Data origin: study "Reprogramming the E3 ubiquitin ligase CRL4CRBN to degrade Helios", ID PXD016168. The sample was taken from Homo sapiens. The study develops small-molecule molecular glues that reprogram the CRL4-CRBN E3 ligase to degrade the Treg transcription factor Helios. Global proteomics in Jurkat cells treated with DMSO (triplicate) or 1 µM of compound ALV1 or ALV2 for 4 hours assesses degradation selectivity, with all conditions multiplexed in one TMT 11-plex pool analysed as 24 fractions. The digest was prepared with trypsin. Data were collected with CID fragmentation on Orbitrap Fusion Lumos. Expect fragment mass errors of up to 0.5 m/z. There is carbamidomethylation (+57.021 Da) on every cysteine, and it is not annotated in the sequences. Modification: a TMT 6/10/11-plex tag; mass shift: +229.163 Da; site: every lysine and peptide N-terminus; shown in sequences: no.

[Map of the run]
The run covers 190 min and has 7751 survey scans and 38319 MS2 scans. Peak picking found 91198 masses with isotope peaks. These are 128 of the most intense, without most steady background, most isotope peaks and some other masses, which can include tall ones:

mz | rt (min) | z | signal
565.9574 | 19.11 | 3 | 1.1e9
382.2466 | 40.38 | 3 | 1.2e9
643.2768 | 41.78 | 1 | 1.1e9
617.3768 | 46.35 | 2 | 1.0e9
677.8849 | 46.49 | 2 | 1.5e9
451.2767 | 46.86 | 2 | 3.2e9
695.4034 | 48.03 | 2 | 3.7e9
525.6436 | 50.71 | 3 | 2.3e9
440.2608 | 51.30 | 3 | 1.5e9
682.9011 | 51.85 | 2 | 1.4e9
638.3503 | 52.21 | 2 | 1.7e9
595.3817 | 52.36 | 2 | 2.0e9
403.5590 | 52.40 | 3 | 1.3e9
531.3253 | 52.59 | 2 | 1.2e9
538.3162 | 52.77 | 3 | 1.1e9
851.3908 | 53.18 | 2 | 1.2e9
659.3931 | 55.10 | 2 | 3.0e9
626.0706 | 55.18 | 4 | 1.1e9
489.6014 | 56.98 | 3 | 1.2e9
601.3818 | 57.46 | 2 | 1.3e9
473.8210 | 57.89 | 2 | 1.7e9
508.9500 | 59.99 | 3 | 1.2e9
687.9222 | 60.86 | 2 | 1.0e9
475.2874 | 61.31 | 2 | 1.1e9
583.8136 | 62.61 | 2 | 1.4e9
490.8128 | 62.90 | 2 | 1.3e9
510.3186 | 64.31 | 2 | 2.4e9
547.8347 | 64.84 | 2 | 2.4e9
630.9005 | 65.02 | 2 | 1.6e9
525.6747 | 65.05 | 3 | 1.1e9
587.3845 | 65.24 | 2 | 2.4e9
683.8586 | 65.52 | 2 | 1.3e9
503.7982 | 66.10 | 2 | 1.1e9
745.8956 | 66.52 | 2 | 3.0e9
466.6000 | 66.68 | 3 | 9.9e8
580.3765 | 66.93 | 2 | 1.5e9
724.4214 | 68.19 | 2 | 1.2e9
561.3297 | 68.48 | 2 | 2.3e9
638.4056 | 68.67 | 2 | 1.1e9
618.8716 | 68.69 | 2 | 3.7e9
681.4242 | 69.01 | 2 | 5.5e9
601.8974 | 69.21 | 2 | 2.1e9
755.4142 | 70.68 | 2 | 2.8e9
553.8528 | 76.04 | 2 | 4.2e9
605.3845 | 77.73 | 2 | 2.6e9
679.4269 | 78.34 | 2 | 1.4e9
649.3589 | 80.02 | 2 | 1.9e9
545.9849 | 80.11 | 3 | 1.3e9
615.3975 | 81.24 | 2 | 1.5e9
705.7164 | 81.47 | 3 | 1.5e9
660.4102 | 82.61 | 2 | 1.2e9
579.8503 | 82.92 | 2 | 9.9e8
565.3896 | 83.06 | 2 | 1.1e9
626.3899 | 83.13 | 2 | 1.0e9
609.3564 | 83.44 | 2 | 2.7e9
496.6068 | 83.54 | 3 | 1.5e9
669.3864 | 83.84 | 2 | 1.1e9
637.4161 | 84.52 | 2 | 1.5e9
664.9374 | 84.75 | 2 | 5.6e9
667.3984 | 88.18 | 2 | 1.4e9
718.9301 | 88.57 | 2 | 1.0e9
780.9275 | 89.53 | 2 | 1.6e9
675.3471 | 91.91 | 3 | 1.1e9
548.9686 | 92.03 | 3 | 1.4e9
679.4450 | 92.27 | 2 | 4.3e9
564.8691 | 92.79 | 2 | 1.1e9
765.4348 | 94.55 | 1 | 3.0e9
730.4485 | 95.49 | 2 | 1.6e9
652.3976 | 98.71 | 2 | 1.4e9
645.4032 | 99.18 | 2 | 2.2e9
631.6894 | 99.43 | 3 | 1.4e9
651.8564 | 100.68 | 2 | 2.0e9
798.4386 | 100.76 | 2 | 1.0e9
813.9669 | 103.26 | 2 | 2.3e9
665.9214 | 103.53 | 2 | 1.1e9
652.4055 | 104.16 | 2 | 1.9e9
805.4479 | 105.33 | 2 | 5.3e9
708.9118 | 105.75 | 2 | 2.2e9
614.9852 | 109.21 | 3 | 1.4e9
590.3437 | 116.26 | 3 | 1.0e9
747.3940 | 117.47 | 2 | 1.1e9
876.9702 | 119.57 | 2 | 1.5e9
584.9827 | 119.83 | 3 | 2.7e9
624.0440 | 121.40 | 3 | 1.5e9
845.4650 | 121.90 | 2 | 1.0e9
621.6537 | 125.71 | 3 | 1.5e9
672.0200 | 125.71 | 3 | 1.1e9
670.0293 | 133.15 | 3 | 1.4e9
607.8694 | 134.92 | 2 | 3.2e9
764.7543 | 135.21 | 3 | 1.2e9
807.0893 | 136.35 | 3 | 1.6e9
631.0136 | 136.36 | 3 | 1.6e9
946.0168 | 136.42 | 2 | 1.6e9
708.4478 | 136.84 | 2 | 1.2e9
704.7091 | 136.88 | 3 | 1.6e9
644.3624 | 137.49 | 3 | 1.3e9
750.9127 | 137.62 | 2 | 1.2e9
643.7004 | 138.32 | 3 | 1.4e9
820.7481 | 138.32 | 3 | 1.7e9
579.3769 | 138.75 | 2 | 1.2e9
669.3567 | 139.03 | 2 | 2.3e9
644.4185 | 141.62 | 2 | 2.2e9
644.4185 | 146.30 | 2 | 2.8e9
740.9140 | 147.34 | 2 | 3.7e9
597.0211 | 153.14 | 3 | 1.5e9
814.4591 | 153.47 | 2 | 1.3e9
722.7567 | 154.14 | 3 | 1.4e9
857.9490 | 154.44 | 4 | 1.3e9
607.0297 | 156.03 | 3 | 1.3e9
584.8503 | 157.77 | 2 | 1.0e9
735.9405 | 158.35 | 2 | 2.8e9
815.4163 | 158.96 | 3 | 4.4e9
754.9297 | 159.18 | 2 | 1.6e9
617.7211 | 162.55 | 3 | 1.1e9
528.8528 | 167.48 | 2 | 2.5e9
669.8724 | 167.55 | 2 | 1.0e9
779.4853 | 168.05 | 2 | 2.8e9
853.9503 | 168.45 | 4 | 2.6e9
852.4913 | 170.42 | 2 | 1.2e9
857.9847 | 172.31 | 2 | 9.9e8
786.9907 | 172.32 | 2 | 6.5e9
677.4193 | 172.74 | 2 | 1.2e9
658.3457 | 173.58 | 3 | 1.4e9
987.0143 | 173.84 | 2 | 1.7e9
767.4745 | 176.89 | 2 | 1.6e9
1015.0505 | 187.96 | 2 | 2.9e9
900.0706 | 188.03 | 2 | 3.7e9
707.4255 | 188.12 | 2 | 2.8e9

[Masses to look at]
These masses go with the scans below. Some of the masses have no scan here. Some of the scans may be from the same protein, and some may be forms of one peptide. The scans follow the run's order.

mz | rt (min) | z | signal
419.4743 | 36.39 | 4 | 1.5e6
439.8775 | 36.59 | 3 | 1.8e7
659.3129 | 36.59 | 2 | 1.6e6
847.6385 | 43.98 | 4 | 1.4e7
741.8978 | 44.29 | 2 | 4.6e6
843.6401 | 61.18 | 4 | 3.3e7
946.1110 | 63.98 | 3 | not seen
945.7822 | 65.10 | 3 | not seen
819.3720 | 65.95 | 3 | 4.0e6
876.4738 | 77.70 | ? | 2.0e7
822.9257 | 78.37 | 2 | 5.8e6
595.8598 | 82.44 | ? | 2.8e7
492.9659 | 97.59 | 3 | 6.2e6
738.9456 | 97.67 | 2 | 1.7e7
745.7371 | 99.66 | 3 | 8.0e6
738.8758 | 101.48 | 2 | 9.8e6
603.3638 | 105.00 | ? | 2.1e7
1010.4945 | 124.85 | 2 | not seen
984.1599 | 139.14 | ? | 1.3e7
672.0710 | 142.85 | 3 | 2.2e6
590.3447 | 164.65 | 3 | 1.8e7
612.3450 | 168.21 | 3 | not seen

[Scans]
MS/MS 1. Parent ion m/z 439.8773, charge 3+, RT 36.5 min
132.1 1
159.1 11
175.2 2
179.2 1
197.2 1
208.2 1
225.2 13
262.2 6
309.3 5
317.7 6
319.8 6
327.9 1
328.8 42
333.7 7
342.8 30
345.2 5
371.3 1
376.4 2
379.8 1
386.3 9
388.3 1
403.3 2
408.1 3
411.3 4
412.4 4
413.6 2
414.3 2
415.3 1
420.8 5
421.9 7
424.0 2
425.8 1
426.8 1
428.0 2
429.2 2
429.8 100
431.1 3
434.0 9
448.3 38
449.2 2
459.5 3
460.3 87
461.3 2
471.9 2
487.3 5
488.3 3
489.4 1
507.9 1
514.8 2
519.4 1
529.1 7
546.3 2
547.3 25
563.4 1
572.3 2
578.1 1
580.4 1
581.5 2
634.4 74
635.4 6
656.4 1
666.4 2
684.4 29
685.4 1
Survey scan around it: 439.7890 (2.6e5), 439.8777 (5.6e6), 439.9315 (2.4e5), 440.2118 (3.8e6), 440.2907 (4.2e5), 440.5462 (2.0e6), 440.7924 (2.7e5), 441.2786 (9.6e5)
ID: DDSHWWSR
Confidence in the match: 99%
From: Mitochondrial inner membrane m-AAA protease component AFG3L2 (AFG3L2, Q9Y4W6)
Peak labels:
132.1 1 n/a
159.1 11 immonium W
175.2 2 y1
179.2 1 n/a
197.2 1 n/a
208.2 1 n/a
225.2 13 n/a
262.2 6 y2
309.3 5 n/a
317.7 6 y4 2+
319.8 6 n/a
327.9 1 n/a
328.8 42 n/a
333.7 7 b4-H2O 2+
342.8 30 b4 2+
345.2 5 b1
371.3 1 n/a
376.4 2 n/a
379.8 1 n/a
386.3 9 y5 2+
388.3 1 n/a
403.3 2 n/a
408.1 3 n/a
411.3 4 n/a
412.4 4 n/a
413.6 2 n/a
414.3 2 n/a
415.3 1 n/a
420.8 5 y6-H2O 2+
421.9 7 n/a
424.0 2 n/a
425.8 1 n/a
426.8 1 n/a
428.0 2 n/a
429.2 2 n/a
429.8 100 y6 2+
431.1 3 n/a
434.0 9 p-H2O 3+
448.3 38 y3
449.2 2 y3 isotope
459.5 3 n/a
460.3 87 b2
461.3 2 b2 isotope
471.9 2 n/a
487.3 5 y7 2+
488.3 3 n/a
489.4 1 n/a
507.9 1 n/a
514.8 2 n/a
519.4 1 n/a
529.1 7 n/a
546.3 2 n/a
547.3 25 b3
563.4 1 n/a
572.3 2 n/a
578.1 1 n/a
580.4 1 n/a
581.5 2 n/a
634.4 74 y4
635.4 6 y4 isotope
656.4 1 n/a
666.4 2 n/a
684.4 29 b4
685.4 1 b4 isotope

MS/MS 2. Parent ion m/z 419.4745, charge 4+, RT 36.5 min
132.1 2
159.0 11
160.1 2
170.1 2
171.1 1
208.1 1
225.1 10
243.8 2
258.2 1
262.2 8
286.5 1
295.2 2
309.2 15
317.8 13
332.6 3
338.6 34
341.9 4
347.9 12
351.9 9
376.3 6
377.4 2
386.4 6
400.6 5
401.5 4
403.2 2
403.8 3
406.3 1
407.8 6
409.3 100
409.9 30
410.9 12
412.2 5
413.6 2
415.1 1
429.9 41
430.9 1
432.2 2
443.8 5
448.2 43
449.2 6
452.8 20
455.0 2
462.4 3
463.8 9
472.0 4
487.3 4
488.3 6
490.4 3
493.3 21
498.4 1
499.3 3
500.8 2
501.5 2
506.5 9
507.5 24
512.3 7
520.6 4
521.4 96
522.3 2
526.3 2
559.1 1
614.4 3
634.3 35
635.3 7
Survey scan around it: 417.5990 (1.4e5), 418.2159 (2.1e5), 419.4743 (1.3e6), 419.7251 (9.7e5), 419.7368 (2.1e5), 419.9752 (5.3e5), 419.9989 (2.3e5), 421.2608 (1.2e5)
Against scan 1, the neutral mass is about 357.26 Da heavier. The peaks in common include that scan's y2, y3, y4, y4 2+, y5 2+, y6 2+ and y7 2+. Shifted by that mass, divided by the ion's charge: scan 1's b4 2+ to 521.4 (b5 2+ here).
ID: KDDSHWWSR
Confidence in the match: 99%
From: Mitochondrial inner membrane m-AAA protease component AFG3L2 (AFG3L2, Q9Y4W6)
Peak labels:
132.1 2 n/a
159.0 11 immonium W
160.1 2 n/a
170.1 2 n/a
171.1 1 n/a
208.1 1 n/a
225.1 10 n/a
243.8 2 n/a
258.2 1 n/a
262.2 8 y2
286.5 1 n/a
295.2 2 n/a
309.2 15 n/a
317.8 13 y4 2+
332.6 3 n/a
338.6 34 n/a
341.9 4 n/a
347.9 12 b5 3+
351.9 9 b2 2+
376.3 6 n/a
377.4 2 n/a
386.4 6 y5 2+
400.6 5 n/a
401.5 4 n/a
403.2 2 n/a
403.8 3 n/a
406.3 1 n/a
407.8 6 n/a
409.3 100 b3 2+
409.9 30 n/a
410.9 12 n/a
412.2 5 n/a
413.6 2 n/a
415.1 1 n/a
429.9 41 y6 2+
430.9 1 n/a
432.2 2 n/a
443.8 5 n/a
448.2 43 y3
449.2 6 y3 isotope
452.8 20 b4 2+
455.0 2 n/a
462.4 3 n/a
463.8 9 n/a
472.0 4 n/a
487.3 4 y7 2+
488.3 6 n/a
490.4 3 n/a
493.3 21 n/a
498.4 1 n/a
499.3 3 n/a
500.8 2 n/a
501.5 2 n/a
506.5 9 n/a
507.5 24 n/a
512.3 7 n/a
520.6 4 n/a
521.4 96 b5 2+
522.3 2 n/a
526.3 2 n/a
559.1 1 n/a
614.4 3 b6 2+
634.3 35 y4
635.3 7 y4 isotope

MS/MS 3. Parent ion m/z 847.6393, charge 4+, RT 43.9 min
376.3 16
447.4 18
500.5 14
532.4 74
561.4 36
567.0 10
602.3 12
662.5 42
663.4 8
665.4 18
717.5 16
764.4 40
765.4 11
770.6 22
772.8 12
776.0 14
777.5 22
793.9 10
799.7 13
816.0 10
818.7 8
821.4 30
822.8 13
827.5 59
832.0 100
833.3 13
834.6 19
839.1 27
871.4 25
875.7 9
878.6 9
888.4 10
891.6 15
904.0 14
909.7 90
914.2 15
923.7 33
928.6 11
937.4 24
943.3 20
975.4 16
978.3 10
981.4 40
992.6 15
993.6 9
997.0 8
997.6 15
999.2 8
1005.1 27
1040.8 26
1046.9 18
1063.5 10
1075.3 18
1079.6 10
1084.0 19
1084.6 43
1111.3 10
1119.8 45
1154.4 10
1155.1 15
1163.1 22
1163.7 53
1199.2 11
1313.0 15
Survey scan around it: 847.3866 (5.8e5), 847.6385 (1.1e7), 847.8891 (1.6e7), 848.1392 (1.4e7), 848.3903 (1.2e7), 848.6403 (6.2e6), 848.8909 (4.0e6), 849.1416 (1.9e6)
ID: CM(+15.99)QVGGNASASSFFHQHGCSTNDTNAK
Confidence in the match: 99%
From: ADP-ribosylation factor GTPase-activating protein 3 (ARFGAP3, Q9NP61)
Peak labels:
376.3 16 y1
447.4 18 y2
500.5 14 n/a
532.4 74 b8 2+
561.4 36 y3
567.0 10 n/a
602.3 12 n/a
662.5 42 y4
663.4 8 y4 isotope
665.4 18 b3
717.5 16 n/a
764.4 40 b4
765.4 11 b4 isotope
770.6 22 n/a
772.8 12 n/a
776.0 14 n/a
777.5 22 y5
793.9 10 n/a
799.7 13 y20 3+ or b20 3+
816.0 10 n/a
818.7 8 n/a
821.4 30 b5
822.8 13 n/a
827.5 59 n/a
832.0 100 n/a
833.3 13 n/a
834.6 19 n/a
839.1 27 n/a
871.4 25 n/a
875.7 9 n/a
878.6 9 b6
888.4 10 n/a
891.6 15 y6
904.0 14 n/a
909.7 90 b23 3+
914.2 15 b15 2+
923.7 33 y14 2+
928.6 11 n/a
937.4 24 n/a
943.3 20 n/a
975.4 16 n/a
978.3 10 b16 2+
981.4 40 b25 3+
992.6 15 y7
993.6 9 y7 isotope
997.0 8 y15 2+
997.6 15 n/a
999.2 8 n/a
1005.1 27 n/a
1040.8 26 y16 2+
1046.9 18 n/a
1063.5 10 b8
1075.3 18 b18 2+ or y17-H2O 2+
1079.6 10 y8
1084.0 19 y17 2+
1084.6 43 n/a
1111.3 10 n/a
1119.8 45 y18 2+
1154.4 10 n/a
1155.1 15 b19 2+
1163.1 22 y19 2+
1163.7 53 n/a
1199.2 11 n/a
1313.0 15 y23 2+

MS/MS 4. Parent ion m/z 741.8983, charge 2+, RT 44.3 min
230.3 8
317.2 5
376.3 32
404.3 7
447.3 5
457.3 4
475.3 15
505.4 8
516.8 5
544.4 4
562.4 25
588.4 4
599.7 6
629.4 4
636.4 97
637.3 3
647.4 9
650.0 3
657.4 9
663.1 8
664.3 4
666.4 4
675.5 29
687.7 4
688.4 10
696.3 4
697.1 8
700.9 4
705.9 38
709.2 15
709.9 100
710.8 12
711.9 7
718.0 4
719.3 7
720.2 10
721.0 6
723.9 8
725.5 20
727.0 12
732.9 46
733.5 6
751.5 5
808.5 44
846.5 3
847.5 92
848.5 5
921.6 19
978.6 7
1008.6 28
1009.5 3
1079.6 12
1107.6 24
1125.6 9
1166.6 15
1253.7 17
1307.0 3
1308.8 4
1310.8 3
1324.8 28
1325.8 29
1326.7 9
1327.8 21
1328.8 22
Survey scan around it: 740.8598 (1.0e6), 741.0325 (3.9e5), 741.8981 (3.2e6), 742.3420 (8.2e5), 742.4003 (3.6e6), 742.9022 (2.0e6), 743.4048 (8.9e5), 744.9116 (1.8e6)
ID: SSASIGDMEK
Confidence in the match: 99%
From: Histone-lysine N-methyltransferase, H3 lysine-36 specific (NSD1, Q96L73)
Peak labels:
230.3 8 n/a
317.2 5 b1
376.3 32 a2 or y1
404.3 7 b2
447.3 5 a3
457.3 4 b3-H2O
475.3 15 b3
505.4 8 y2
516.8 5 n/a
544.4 4 b4-H2O
562.4 25 b4
588.4 4 n/a
599.7 6 n/a
629.4 4 n/a
636.4 97 y3
637.3 3 y3 isotope
647.4 9 a5
650.0 3 n/a
657.4 9 b5-H2O
663.1 8 n/a
664.3 4 n/a
666.4 4 n/a
675.5 29 b5
687.7 4 n/a
688.4 10 n/a
696.3 4 n/a
697.1 8 n/a
700.9 4 n/a
705.9 38 n/a
709.2 15 n/a
709.9 100 n/a
710.8 12 n/a
711.9 7 n/a
718.0 4 n/a
719.3 7 n/a
720.2 10 n/a
721.0 6 n/a
723.9 8 n/a
725.5 20 n/a
727.0 12 n/a
732.9 46 p-H2O 2+
733.5 6 n/a
751.5 5 y4
808.5 44 y5
846.5 3 n/a
847.5 92 b7
848.5 5 b7 isotope
921.6 19 y6
978.6 7 b8
1008.6 28 y7
1009.5 3 y7 isotope
1079.6 12 y8
1107.6 24 b9
1125.6 9 n/a
1166.6 15 y9
1253.7 17 n/a
1307.0 3 n/a
1308.8 4 n/a
1310.8 3 n/a
1324.8 28 n/a
1325.8 29 n/a
1326.7 9 n/a
1327.8 21 n/a
1328.8 22 n/a

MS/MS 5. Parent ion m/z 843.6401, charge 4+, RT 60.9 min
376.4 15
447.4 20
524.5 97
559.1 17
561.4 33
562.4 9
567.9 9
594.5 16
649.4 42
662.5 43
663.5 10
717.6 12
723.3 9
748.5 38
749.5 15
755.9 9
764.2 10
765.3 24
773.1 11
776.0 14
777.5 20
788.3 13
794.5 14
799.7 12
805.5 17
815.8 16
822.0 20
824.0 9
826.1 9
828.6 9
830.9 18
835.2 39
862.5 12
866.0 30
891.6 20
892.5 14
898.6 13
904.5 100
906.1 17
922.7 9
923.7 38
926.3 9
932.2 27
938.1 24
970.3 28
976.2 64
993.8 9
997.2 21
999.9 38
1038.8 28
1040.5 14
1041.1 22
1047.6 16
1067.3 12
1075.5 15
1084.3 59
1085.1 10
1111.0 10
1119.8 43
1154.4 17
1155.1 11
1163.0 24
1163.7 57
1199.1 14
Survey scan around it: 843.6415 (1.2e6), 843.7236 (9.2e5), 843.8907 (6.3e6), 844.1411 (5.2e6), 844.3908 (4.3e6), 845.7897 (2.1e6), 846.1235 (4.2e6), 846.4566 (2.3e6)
Against scan 3, this peptide measures about 16.00 Da lighter. Recurring here: that scan's y5, y6, y14 2+, y15 2+, y16 2+, y17 2+, y18 2+ and y19 2+. Shifted by that mass: that scan's b3 to 649.4, b4 to 748.5, b5 to 805.5, b6 to 862.5, b8 to 1047.6.
ID: CMQVGGNASASSFFHQHGCSTNDTNAK
Confidence in the match: 99%
From: ADP-ribosylation factor GTPase-activating protein 3 (ARFGAP3, Q9NP61)
Peak labels:
376.4 15 y1
447.4 20 y2
524.5 97 b8 2+
559.1 17 n/a
561.4 33 y3
562.4 9 y3 isotope
567.9 9 n/a
594.5 16 n/a
649.4 42 b3
662.5 43 y4
663.5 10 y4 isotope
717.6 12 n/a
723.3 9 n/a
748.5 38 b4
749.5 15 b4 isotope
755.9 9 n/a
764.2 10 b13 2+
765.3 24 n/a
773.1 11 n/a
776.0 14 n/a
777.5 20 y5
788.3 13 n/a
794.5 14 n/a
799.7 12 n/a
805.5 17 b5
815.8 16 n/a
822.0 20 n/a
824.0 9 n/a
826.1 9 n/a
828.6 9 b14-H2O 2+
830.9 18 n/a
835.2 39 n/a
862.5 12 b6
866.0 30 n/a
891.6 20 y6
892.5 14 y6 isotope
898.6 13 n/a
904.5 100 b23 3+
906.1 17 b15 2+
922.7 9 n/a
923.7 38 y14 2+
926.3 9 n/a
932.2 27 n/a
938.1 24 n/a
970.3 28 n/a
976.2 64 n/a
993.8 9 n/a
997.2 21 y15 2+
999.9 38 b26 3+
1038.8 28 b17 2+
1040.5 14 y16 2+
1041.1 22 n/a
1047.6 16 b8
1067.3 12 b18 2+
1075.5 15 n/a
1084.3 59 y17 2+
1085.1 10 n/a
1111.0 10 n/a
1119.8 43 y18 2+
1154.4 17 n/a
1155.1 11 n/a
1163.0 24 y19 2+
1163.7 57 n/a
1199.1 14 n/a

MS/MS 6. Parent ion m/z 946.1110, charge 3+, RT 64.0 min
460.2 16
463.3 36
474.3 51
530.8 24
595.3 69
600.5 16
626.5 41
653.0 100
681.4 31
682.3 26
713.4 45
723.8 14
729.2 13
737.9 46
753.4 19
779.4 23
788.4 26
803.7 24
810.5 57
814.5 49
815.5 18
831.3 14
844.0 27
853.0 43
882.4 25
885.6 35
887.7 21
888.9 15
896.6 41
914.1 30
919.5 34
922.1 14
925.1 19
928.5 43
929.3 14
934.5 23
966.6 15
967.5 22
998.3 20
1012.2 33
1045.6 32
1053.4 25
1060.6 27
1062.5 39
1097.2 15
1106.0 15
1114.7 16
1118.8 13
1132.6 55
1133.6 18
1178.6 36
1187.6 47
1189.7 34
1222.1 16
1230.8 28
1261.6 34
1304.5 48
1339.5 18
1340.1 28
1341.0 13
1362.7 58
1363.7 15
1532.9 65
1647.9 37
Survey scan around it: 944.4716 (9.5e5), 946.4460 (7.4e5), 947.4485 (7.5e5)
ID: CYEAGHLEN(+0.98)GITESCATSYSK
Confidence in the match: 95%
From: Histone-lysine N-methyltransferase, H3 lysine-36 specific (NSD1, Q96L73)
Peak labels:
460.2 16 n/a
463.3 36 y2
474.3 51 b6 2+
530.8 24 b7 2+
595.3 69 b8 2+
600.5 16 n/a
626.5 41 y3
653.0 100 b9 2+
681.4 31 b10 2+
682.3 26 n/a
713.4 45 y4
723.8 14 n/a
729.2 13 n/a
737.9 46 b11 2+
753.4 19 b4
779.4 23 b12-H2O 2+
788.4 26 b12 2+
803.7 24 n/a
810.5 57 b5
814.5 49 y5
815.5 18 y5 isotope
831.3 14 n/a
844.0 27 b13-H2O 2+
853.0 43 b13 2+
882.4 25 n/a
885.6 35 y6
887.7 21 b14-H2O 2+
888.9 15 n/a
896.6 41 b14 2+
914.1 30 n/a
919.5 34 n/a
922.1 14 n/a
925.1 19 n/a
928.5 43 n/a
929.3 14 n/a
934.5 23 n/a
966.6 15 n/a
967.5 22 b15-H2O 2+
998.3 20 n/a
1012.2 33 b16 2+
1045.6 32 y7
1053.4 25 b17-H2O 2+
1060.6 27 b7
1062.5 39 b17 2+
1097.2 15 b18-H2O 2+
1106.0 15 b18 2+
1114.7 16 y8-H2O
1118.8 13 n/a
1132.6 55 y8
1133.6 18 y8 isotope
1178.6 36 b19-H2O 2+
1187.6 47 b19 2+
1189.7 34 b8
1222.1 16 b20-H2O 2+
1230.8 28 n/a
1261.6 34 y9
1304.5 48 n/a
1339.5 18 n/a
1340.1 28 n/a
1341.0 13 n/a
1362.7 58 y10
1363.7 15 y10 isotope
1532.9 65 y12
1647.9 37 y13

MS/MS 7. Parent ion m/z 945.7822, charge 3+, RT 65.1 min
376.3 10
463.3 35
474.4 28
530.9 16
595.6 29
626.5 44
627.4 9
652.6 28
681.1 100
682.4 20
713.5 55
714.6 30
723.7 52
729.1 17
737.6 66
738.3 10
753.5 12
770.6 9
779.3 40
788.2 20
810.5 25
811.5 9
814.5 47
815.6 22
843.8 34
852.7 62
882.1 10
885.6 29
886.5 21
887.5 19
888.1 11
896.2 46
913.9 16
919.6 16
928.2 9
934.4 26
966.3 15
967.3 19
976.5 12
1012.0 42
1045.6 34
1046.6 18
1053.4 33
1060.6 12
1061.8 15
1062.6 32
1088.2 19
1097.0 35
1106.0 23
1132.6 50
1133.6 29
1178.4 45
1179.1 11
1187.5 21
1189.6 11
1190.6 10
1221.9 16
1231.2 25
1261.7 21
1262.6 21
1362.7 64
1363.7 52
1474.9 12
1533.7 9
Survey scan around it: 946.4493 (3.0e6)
Relative to scan 6, the neutral mass is about 0.99 Da lighter. Recurring here: scan 6's y3, y4, y5, y6, y7, y8, y9 and y10.
ID: CYEAGHLENGITESCATSYSK
Confidence in the match: 99%
From: Histone-lysine N-methyltransferase, H3 lysine-36 specific (NSD1, Q96L73)
Peak labels:
376.3 10 y1
463.3 35 y2
474.4 28 b6 2+
530.9 16 b7 2+
595.6 29 b8 2+
626.5 44 y3
627.4 9 y3 isotope
652.6 28 b9 2+
681.1 100 b10 2+
682.4 20 b3
713.5 55 y4
714.6 30 y4 isotope
723.7 52 n/a
729.1 17 n/a
737.6 66 b11 2+
738.3 10 y11 2+
753.5 12 b4
770.6 9 n/a
779.3 40 n/a
788.2 20 b12 2+
810.5 25 b5
811.5 9 b5 isotope
814.5 47 y5
815.6 22 y5 isotope
843.8 34 n/a
852.7 62 b13 2+
882.1 10 n/a
885.6 29 y6
886.5 21 y6 isotope
887.5 19 n/a
888.1 11 n/a
896.2 46 b14 2+
913.9 16 n/a
919.6 16 n/a
928.2 9 n/a
934.4 26 n/a
966.3 15 n/a
967.3 19 n/a
976.5 12 n/a
1012.0 42 n/a
1045.6 34 y7
1046.6 18 y7 isotope
1053.4 33 n/a
1060.6 12 b7
1061.8 15 n/a
1062.6 32 n/a
1088.2 19 n/a
1097.0 35 n/a
1106.0 23 b18 2+
1132.6 50 y8
1133.6 29 y8 isotope
1178.4 45 n/a
1179.1 11 n/a
1187.5 21 b19 2+
1189.6 11 b8
1190.6 10 b8 isotope
1221.9 16 n/a
1231.2 25 n/a
1261.7 21 y9
1262.6 21 y9 isotope
1362.7 64 y10
1363.7 52 y10 isotope
1474.9 12 n/a
1533.7 9 n/a

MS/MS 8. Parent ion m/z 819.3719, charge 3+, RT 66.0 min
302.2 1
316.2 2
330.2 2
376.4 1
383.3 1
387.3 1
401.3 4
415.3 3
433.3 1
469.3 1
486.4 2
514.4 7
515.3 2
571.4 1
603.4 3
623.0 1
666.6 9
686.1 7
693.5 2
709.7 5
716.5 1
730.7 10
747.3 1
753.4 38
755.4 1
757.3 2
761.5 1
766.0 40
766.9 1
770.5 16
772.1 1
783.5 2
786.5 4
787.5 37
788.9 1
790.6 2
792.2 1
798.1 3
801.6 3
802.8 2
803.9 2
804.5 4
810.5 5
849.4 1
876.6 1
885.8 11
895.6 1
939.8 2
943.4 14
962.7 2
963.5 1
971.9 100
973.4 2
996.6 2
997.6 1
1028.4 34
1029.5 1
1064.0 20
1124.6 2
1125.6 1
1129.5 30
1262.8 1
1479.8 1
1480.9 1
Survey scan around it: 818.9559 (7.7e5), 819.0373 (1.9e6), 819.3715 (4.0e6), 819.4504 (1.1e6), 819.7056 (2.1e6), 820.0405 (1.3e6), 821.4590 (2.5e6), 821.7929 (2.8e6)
ID: no peptide assigned

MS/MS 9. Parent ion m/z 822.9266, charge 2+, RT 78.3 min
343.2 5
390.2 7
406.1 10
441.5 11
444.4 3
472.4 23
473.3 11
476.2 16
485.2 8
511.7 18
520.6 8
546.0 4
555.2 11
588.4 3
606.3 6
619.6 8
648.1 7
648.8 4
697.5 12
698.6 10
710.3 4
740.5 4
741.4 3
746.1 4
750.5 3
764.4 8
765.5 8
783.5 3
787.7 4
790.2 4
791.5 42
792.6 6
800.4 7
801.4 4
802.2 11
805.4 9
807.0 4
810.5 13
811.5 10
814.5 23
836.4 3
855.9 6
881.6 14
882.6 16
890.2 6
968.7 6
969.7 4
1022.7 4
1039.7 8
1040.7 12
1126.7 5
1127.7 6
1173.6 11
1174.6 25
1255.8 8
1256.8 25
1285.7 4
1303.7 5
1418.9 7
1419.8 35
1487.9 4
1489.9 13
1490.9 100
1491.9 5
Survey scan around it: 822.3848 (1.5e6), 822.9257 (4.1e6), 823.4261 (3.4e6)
ID: LEPQIASASEYAH
Confidence in the match: 99%
From: Perilipin-3 (PLIN3, O60664)
Peak labels:
343.2 5 b1
390.2 7 y3
406.1 10 n/a
441.5 11 n/a
444.4 3 a2
472.4 23 b2
473.3 11 n/a
476.2 16 n/a
485.2 8 n/a
511.7 18 n/a
520.6 8 n/a
546.0 4 n/a
555.2 11 n/a
588.4 3 y5-H2O
606.3 6 y5
619.6 8 n/a
648.1 7 n/a
648.8 4 n/a
697.5 12 b4
698.6 10 n/a
710.3 4 n/a
740.5 4 n/a
741.4 3 n/a
746.1 4 n/a
750.5 3 n/a
764.4 8 y7
765.5 8 n/a
783.5 3 n/a
787.7 4 n/a
790.2 4 n/a
791.5 42 n/a
792.6 6 n/a
800.4 7 n/a
801.4 4 n/a
802.2 11 n/a
805.4 9 n/a
807.0 4 n/a
810.5 13 b5
811.5 10 n/a
814.5 23 n/a
836.4 3 n/a
855.9 6 n/a
881.6 14 b6
882.6 16 n/a
890.2 6 n/a
968.7 6 b7
969.7 4 b7 isotope
1022.7 4 b8-NH3
1039.7 8 b8
1040.7 12 n/a
1126.7 5 b9
1127.7 6 n/a
1173.6 11 y11
1174.6 25 n/a
1255.8 8 b10
1256.8 25 n/a
1285.7 4 y12-NH3
1303.7 5 n/a
1418.9 7 b11
1419.8 35 n/a
1487.9 4 n/a
1489.9 13 b12
1490.9 100 n/a
1491.9 5 n/a

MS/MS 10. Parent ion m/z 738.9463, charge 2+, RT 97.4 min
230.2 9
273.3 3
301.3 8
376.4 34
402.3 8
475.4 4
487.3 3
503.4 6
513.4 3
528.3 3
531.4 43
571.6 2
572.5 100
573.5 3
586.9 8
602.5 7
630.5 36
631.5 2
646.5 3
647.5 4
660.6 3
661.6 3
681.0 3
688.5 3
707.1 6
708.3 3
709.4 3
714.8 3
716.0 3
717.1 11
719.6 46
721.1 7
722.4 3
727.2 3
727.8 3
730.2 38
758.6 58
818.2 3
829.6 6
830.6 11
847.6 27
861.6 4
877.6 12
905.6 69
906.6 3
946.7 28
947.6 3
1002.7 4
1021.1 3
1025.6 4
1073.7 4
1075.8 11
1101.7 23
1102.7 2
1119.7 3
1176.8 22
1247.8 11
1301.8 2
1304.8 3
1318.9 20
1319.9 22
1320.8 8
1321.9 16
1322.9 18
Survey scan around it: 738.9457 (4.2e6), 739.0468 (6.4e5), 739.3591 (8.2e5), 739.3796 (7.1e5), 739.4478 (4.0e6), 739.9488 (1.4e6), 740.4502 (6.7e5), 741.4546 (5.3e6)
ID: ATEVQFPVK
Confidence in the match: 99%
From: Serine/threonine-protein kinase tousled-like 1 (TLK1, Q9UKI8)
Peak labels:
230.2 9 n/a
273.3 3 a1
301.3 8 b1
376.4 34 y1
402.3 8 b2
475.4 4 y2
487.3 3 n/a
503.4 6 a3
513.4 3 b3-H2O
528.3 3 n/a
531.4 43 b3
571.6 2 n/a
572.5 100 y3
573.5 3 y3 isotope
586.9 8 n/a
602.5 7 a4
630.5 36 b4
631.5 2 b4 isotope
646.5 3 n/a
647.5 4 n/a
660.6 3 n/a
661.6 3 n/a
681.0 3 n/a
688.5 3 n/a
707.1 6 n/a
708.3 3 n/a
709.4 3 n/a
714.8 3 n/a
716.0 3 n/a
717.1 11 n/a
719.6 46 y4
721.1 7 n/a
722.4 3 n/a
727.2 3 n/a
727.8 3 n/a
730.2 38 p-H2O 2+
758.6 58 b5
818.2 3 n/a
829.6 6 y5-H2O
830.6 11 y5-NH3
847.6 27 y5
861.6 4 n/a
877.6 12 a6
905.6 69 b6
906.6 3 b6 isotope
946.7 28 y6
947.6 3 y6 isotope
1002.7 4 b7
1021.1 3 n/a
1025.6 4 n/a
1073.7 4 a8
1075.8 11 y7
1101.7 23 b8
1102.7 2 b8 isotope
1119.7 3 n/a
1176.8 22 y8
1247.8 11 n/a
1301.8 2 n/a
1304.8 3 n/a
1318.9 20 n/a
1319.9 22 n/a
1320.8 8 n/a
1321.9 16 n/a
1322.9 18 n/a

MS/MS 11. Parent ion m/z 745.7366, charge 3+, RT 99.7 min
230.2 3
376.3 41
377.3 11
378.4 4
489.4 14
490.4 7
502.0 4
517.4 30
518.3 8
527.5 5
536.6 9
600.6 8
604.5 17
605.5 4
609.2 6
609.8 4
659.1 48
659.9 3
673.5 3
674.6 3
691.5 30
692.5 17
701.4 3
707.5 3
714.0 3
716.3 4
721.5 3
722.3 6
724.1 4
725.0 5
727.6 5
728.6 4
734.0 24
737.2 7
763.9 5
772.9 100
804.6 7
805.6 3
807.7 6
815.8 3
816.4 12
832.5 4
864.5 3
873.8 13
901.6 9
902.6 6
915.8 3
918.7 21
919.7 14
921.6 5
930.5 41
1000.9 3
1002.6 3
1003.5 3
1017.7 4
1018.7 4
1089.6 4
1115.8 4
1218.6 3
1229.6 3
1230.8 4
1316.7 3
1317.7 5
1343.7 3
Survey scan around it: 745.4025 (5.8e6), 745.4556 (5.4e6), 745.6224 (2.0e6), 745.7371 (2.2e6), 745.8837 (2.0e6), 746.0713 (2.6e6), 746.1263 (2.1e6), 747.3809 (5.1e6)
ID: SAEPGTETSQVNLSDLK as its M+1 isotope
Confidence in the match: 40%
Could also be: SAEPGTETSQ(+0.98)VNLSDLK, 35%; SAEPGTETSQVN(+0.98)LSDLK, 20%
The 1 Da shift has two readings: isotope or deamidation.
From: Histone-lysine N-methyltransferase, H3 lysine-36 specific (NSD1, Q96L73)
Peak labels (first sequence):
230.2 3 n/a
376.3 41 y1
377.3 11 y1 isotope
378.4 4 n/a
489.4 14 y2
490.4 7 n/a
502.0 4 b8 2+
517.4 30 b3
518.3 8 b3 isotope
527.5 5 n/a
536.6 9 b9-H2O 2+
600.6 8 n/a
604.5 17 y3
605.5 4 y3 isotope
609.2 6 n/a
609.8 4 n/a
659.1 48 b11 2+
659.9 3 n/a
673.5 3 y4-H2O
674.6 3 n/a
691.5 30 y4
692.5 17 y4 isotope
701.4 3 n/a
707.5 3 n/a
714.0 3 n/a
716.3 4 n/a
721.5 3 n/a
722.3 6 n/a
724.1 4 n/a
725.0 5 n/a
727.6 5 n/a
728.6 4 n/a
734.0 24 n/a
737.2 7 n/a
763.9 5 n/a
772.9 100 b13 2+
804.6 7 y5
805.6 3 y5 isotope
807.7 6 n/a
815.8 3 n/a
816.4 12 n/a
832.5 4 n/a
864.5 3 b15-H2O 2+
873.8 13 b15 2+
901.6 9 b7
902.6 6 b7 isotope
915.8 3 n/a
918.7 21 y6
919.7 14 y6 isotope
921.6 5 n/a
930.5 41 n/a
1000.9 3 n/a
1002.6 3 b8
1003.5 3 n/a
1017.7 4 y7
1018.7 4 n/a
1089.6 4 b9
1115.8 4 n/a
1218.6 3 n/a
1229.6 3 n/a
1230.8 4 n/a
1316.7 3 b11
1317.7 5 n/a
1343.7 3 n/a

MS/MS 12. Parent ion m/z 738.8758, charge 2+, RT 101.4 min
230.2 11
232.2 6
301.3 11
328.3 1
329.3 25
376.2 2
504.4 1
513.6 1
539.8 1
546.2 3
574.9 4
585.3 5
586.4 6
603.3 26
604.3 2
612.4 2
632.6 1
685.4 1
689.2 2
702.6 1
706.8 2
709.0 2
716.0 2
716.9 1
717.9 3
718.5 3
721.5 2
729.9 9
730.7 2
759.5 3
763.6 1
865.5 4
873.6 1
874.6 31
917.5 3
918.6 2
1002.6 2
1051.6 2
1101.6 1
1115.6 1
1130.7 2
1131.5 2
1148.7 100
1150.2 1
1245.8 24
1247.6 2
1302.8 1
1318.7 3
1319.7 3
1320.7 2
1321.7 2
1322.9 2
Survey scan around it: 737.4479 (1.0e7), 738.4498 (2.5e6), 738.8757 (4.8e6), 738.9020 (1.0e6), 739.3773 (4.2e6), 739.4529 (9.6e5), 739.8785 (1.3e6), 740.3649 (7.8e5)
ID: VPWFDQQN(+0.98)GR
Confidence in the match: 98%
From: Histone H1.10 (H1-10, Q92522)
Peak labels:
230.2 11 n/a
232.2 6 y2
301.3 11 a1
328.3 1 n/a
329.3 25 b1
376.2 2 n/a
504.4 1 n/a
513.6 1 n/a
539.8 1 n/a
546.2 3 n/a
574.9 4 y9 2+
585.3 5 y5-H2O
586.4 6 y5-NH3
603.3 26 y5
604.3 2 y5 isotope
612.4 2 b3
632.6 1 n/a
685.4 1 n/a
689.2 2 n/a
702.6 1 n/a
706.8 2 n/a
709.0 2 n/a
716.0 2 n/a
716.9 1 n/a
717.9 3 n/a
718.5 3 y6
721.5 2 n/a
729.9 9 p-H2O 2+
730.7 2 n/a
759.5 3 b4
763.6 1 n/a
865.5 4 y7
873.6 1 n/a
874.6 31 b5
917.5 3 n/a
918.6 2 n/a
1002.6 2 b6
1051.6 2 y8
1101.6 1 n/a
1115.6 1 n/a
1130.7 2 n/a
1131.5 2 n/a
1148.7 100 y9
1150.2 1 n/a
1245.8 24 b8
1247.6 2 n/a
1302.8 1 n/a
1318.7 3 n/a
1319.7 3 n/a
1320.7 2 n/a
1321.7 2 n/a
1322.9 2 n/a

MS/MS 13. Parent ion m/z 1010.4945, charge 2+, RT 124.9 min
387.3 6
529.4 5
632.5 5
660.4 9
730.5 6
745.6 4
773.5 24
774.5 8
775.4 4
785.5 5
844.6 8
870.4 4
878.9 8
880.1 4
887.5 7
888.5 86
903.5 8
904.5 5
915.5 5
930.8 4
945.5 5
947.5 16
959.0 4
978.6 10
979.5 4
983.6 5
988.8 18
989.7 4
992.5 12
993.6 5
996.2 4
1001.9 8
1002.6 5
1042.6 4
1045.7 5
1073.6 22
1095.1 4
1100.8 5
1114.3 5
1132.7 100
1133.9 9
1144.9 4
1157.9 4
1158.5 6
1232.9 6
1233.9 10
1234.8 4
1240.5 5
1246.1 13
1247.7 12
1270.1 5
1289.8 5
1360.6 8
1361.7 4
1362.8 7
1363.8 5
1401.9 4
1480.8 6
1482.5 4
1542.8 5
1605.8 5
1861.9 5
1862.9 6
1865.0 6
ID: GQNMLDGGAPFYTTYR
Confidence in the match: 99%
From: Alpha-methylacyl-CoA racemase (AMACR, Q9UHK6)
Peak labels:
387.3 6 a2
529.4 5 b3
632.5 5 a4
660.4 9 b4
730.5 6 n/a
745.6 4 a5
773.5 24 b5
774.5 8 b5 isotope
775.4 4 n/a
785.5 5 n/a
844.6 8 n/a
870.4 4 b6-H2O
878.9 8 n/a
880.1 4 n/a
887.5 7 n/a
888.5 86 b6
903.5 8 n/a
904.5 5 n/a
915.5 5 n/a
930.8 4 n/a
945.5 5 b7
947.5 16 y7
959.0 4 n/a
978.6 10 n/a
979.5 4 n/a
983.6 5 n/a
988.8 18 n/a
989.7 4 n/a
992.5 12 n/a
993.6 5 n/a
996.2 4 n/a
1001.9 8 n/a
1002.6 5 b8
1042.6 4 n/a
1045.7 5 a9
1073.6 22 b9
1095.1 4 n/a
1100.8 5 n/a
1114.3 5 n/a
1132.7 100 y10
1133.9 9 y10 isotope
1144.9 4 n/a
1157.9 4 n/a
1158.5 6 n/a
1232.9 6 n/a
1233.9 10 n/a
1234.8 4 n/a
1240.5 5 n/a
1246.1 13 n/a
1247.7 12 y11
1270.1 5 n/a
1289.8 5 a11
1360.6 8 y12
1361.7 4 y12 isotope
1362.8 7 n/a
1363.8 5 n/a
1401.9 4 n/a
1480.8 6 b12
1482.5 4 n/a
1542.8 5 n/a
1605.8 5 y14
1861.9 5 n/a
1862.9 6 n/a
1865.0 6 n/a

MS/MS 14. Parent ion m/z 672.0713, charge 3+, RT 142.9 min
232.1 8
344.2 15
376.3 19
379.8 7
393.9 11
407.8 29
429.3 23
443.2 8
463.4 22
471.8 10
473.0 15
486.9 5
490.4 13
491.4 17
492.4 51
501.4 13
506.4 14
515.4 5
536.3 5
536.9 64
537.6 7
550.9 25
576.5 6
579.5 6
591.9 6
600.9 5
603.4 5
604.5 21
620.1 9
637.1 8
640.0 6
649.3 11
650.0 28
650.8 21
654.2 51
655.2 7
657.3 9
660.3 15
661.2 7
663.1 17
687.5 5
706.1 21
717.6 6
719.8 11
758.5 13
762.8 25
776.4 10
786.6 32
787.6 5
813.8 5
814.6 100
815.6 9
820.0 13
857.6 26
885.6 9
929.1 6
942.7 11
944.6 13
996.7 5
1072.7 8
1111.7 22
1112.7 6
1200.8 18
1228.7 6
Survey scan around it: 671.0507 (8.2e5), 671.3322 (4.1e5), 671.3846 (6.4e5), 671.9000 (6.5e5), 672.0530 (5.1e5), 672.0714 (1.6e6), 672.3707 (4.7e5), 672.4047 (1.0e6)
ID: TLTAAAVSGAQPILS(+27.99)K
Confidence in the match: 80%
From: Perilipin-3 (PLIN3, O60664), if the peptide is right
Peak labels:
232.1 8 n/a
344.2 15 n/a
376.3 19 y1
379.8 7 n/a
393.9 11 n/a
407.8 29 y5 2+
429.3 23 b7 2+
443.2 8 n/a
463.4 22 n/a
471.8 10 y6 2+
473.0 15 b8 2+
486.9 5 n/a
490.4 13 n/a
491.4 17 y2
492.4 51 b9-H2O 2+
501.4 13 b9 2+
506.4 14 n/a
515.4 5 n/a
536.3 5 n/a
536.9 64 b10 2+
537.6 7 n/a
550.9 25 n/a
576.5 6 n/a
579.5 6 y9 2+
591.9 6 b11-H2O 2+
600.9 5 b11 2+
603.4 5 n/a
604.5 21 y3
620.1 9 y10-H2O 2+
637.1 8 n/a
640.0 6 n/a
649.3 11 b12 2+
650.0 28 n/a
650.8 21 n/a
654.2 51 n/a
655.2 7 n/a
657.3 9 n/a
660.3 15 n/a
661.2 7 n/a
663.1 17 n/a
687.5 5 b5
706.1 21 b13 2+
717.6 6 y4
719.8 11 n/a
758.5 13 b6
762.8 25 b14 2+
776.4 10 n/a
786.6 32 n/a
787.6 5 n/a
813.8 5 n/a
814.6 100 y5
815.6 9 y5 isotope
820.0 13 b15 2+
857.6 26 b7
885.6 9 n/a
929.1 6 n/a
942.7 11 y6
944.6 13 b8
996.7 5 y7-NH3
1072.7 8 b10
1111.7 22 n/a
1112.7 6 n/a
1200.8 18 b11
1228.7 6 n/a

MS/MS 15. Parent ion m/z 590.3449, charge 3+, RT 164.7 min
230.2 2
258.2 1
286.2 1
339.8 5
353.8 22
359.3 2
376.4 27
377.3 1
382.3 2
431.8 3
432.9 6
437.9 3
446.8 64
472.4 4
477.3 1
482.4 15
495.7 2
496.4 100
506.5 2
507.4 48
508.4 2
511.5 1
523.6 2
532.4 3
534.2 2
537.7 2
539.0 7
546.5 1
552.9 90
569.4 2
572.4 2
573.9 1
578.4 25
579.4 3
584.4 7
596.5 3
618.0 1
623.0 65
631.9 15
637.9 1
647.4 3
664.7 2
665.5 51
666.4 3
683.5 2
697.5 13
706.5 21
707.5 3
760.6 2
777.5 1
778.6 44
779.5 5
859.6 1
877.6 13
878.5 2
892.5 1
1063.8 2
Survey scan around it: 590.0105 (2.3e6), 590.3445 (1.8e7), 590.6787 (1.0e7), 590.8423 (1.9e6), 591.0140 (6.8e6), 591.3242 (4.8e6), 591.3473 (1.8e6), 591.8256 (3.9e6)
ID: ELPHWVLSAMK
Confidence in the match: 99%
From: DEP domain-containing protein 1B (DEPDC1B, Q8WUY9)
Peak labels:
230.2 2 n/a
258.2 1 n/a
286.2 1 n/a
339.8 5 n/a
353.8 22 b4 2+
359.3 2 n/a
376.4 27 y1
377.3 1 y1 isotope
382.3 2 n/a
431.8 3 n/a
432.9 6 n/a
437.9 3 b5-H2O 2+
446.8 64 b5 2+
472.4 4 b2
477.3 1 n/a
482.4 15 n/a
495.7 2 n/a
496.4 100 b6 2+
506.5 2 n/a
507.4 48 y2
508.4 2 y2 isotope
511.5 1 n/a
523.6 2 n/a
532.4 3 y7 2+
534.2 2 n/a
537.7 2 n/a
539.0 7 n/a
546.5 1 n/a
552.9 90 b7 2+
569.4 2 b3
572.4 2 n/a
573.9 1 n/a
578.4 25 y3
579.4 3 y3 isotope
584.4 7 p-H2O 3+
596.5 3 b8 2+
618.0 1 n/a
623.0 65 b9-H2O 2+
631.9 15 b9 2+
637.9 1 n/a
647.4 3 y4-H2O
664.7 2 n/a
665.5 51 y4
666.4 3 y4 isotope
683.5 2 n/a
697.5 13 n/a
706.5 21 b4
707.5 3 b4 isotope
760.6 2 n/a
777.5 1 n/a
778.6 44 y5
779.5 5 y5 isotope
859.6 1 n/a
877.6 13 y6
878.5 2 y6 isotope
892.5 1 n/a
1063.8 2 n/a

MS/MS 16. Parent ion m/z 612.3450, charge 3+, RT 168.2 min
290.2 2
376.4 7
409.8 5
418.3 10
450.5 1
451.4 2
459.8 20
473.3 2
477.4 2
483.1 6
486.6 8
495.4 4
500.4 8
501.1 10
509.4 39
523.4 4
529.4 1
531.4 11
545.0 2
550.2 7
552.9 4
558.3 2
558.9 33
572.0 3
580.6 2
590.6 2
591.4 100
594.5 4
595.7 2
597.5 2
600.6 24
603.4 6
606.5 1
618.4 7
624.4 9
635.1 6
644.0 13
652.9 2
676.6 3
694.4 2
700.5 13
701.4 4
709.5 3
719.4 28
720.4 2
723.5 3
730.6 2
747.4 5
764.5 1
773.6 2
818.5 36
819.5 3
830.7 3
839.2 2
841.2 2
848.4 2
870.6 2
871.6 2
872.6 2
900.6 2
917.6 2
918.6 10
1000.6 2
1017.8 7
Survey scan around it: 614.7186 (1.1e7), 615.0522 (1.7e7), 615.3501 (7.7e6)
ID: LSVFANGVVTSIQDR
Confidence in the match: 99%
From: ADP-ribosylation factor GTPase-activating protein 3 (ARFGAP3, Q9NP61)
Peak labels:
290.2 2 n/a
376.4 7 n/a
409.8 5 y7 2+
418.3 10 y3
450.5 1 n/a
451.4 2 n/a
459.8 20 n/a
473.3 2 n/a
477.4 2 n/a
483.1 6 n/a
486.6 8 n/a
495.4 4 n/a
500.4 8 b8-H2O 2+
501.1 10 n/a
509.4 39 b8 2+
523.4 4 n/a
529.4 1 n/a
531.4 11 y4
545.0 2 n/a
550.2 7 n/a
552.9 4 n/a
558.3 2 n/a
558.9 33 b9 2+
572.0 3 n/a
580.6 2 n/a
590.6 2 n/a
591.4 100 n/a
594.5 4 n/a
595.7 2 n/a
597.5 2 n/a
600.6 24 b10-H2O 2+
603.4 6 n/a
606.5 1 n/a
618.4 7 y5
624.4 9 n/a
635.1 6 n/a
644.0 13 b11-H2O 2+
652.9 2 n/a
676.6 3 b4
694.4 2 n/a
700.5 13 b12-H2O 2+
701.4 4 n/a
709.5 3 b12 2+
719.4 28 y6
720.4 2 y6 isotope
723.5 3 n/a
730.6 2 n/a
747.4 5 n/a
764.5 1 n/a
773.6 2 n/a
818.5 36 y7
819.5 3 y7 isotope
830.7 3 n/a
839.2 2 n/a
841.2 2 n/a
848.4 2 n/a
870.6 2 n/a
871.6 2 n/a
872.6 2 n/a
900.6 2 n/a
917.6 2 y8
918.6 10 b7
1000.6 2 b8-NH3
1017.8 7 b8

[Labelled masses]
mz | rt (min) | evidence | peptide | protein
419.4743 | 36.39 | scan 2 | KDDSHWWSR | AFG3L2
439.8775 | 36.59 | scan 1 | DDSHWWSR | AFG3L2
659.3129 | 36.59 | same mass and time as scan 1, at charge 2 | DDSHWWSR | AFG3L2
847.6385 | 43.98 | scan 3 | CM(+15.99)QVGGNASASSFFHQHGCSTNDTNAK | ARFGAP3
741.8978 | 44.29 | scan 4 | SSASIGDMEK | NSD1
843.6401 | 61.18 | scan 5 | CMQVGGNASASSFFHQHGCSTNDTNAK | ARFGAP3
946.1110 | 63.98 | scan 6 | CYEAGHLEN(+0.98)GITESCATSYSK | NSD1
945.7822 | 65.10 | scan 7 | CYEAGHLENGITESCATSYSK | NSD1
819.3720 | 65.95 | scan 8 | unknown | -
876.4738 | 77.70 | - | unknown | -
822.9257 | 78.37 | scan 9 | LEPQIASASEYAH | PLIN3
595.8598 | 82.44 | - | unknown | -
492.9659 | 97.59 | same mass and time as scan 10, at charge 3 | ATEVQFPVK | TLK1
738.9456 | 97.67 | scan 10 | ATEVQFPVK | TLK1
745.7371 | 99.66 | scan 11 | SAEPGTETSQVNLSDLK as its M+1 isotope (uncertain) | NSD1
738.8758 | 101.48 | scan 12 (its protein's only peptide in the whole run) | VPWFDQQN(+0.98)GR | H1-10 (rests on one peptide)
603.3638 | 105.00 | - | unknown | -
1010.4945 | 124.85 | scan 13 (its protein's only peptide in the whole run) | GQNMLDGGAPFYTTYR | AMACR (rests on one peptide)
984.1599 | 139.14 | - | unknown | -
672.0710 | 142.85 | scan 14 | TLTAAAVSGAQPILS(+27.99)K (uncertain) | PLIN3, if the peptide is right
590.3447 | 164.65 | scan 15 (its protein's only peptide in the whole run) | ELPHWVLSAMK | DEPDC1B (rests on one peptide)
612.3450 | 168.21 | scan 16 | LSVFANGVVTSIQDR | ARFGAP3

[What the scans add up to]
- Scans 1 and 2: 2 peptides of Mitochondrial inner membrane m-AAA protease component AFG3L2 (AFG3L2, Q9Y4W6). These scans cover residues 122-130 of its 797 residues.
- Scans 3, 5 and 16: 2 peptides of ADP-ribosylation factor GTPase-activating protein 3 (ARFGAP3, Q9NP61). These scans cover residues 78-104 and 499-513 of its 516 residues.
- Scans 4, 6, 7 and 11: 3 peptides of Histone-lysine N-methyltransferase, H3 lysine-36 specific (NSD1, Q96L73). These scans cover residues 718-734, 1240-1249 and 1435-1455 of its 2696 residues.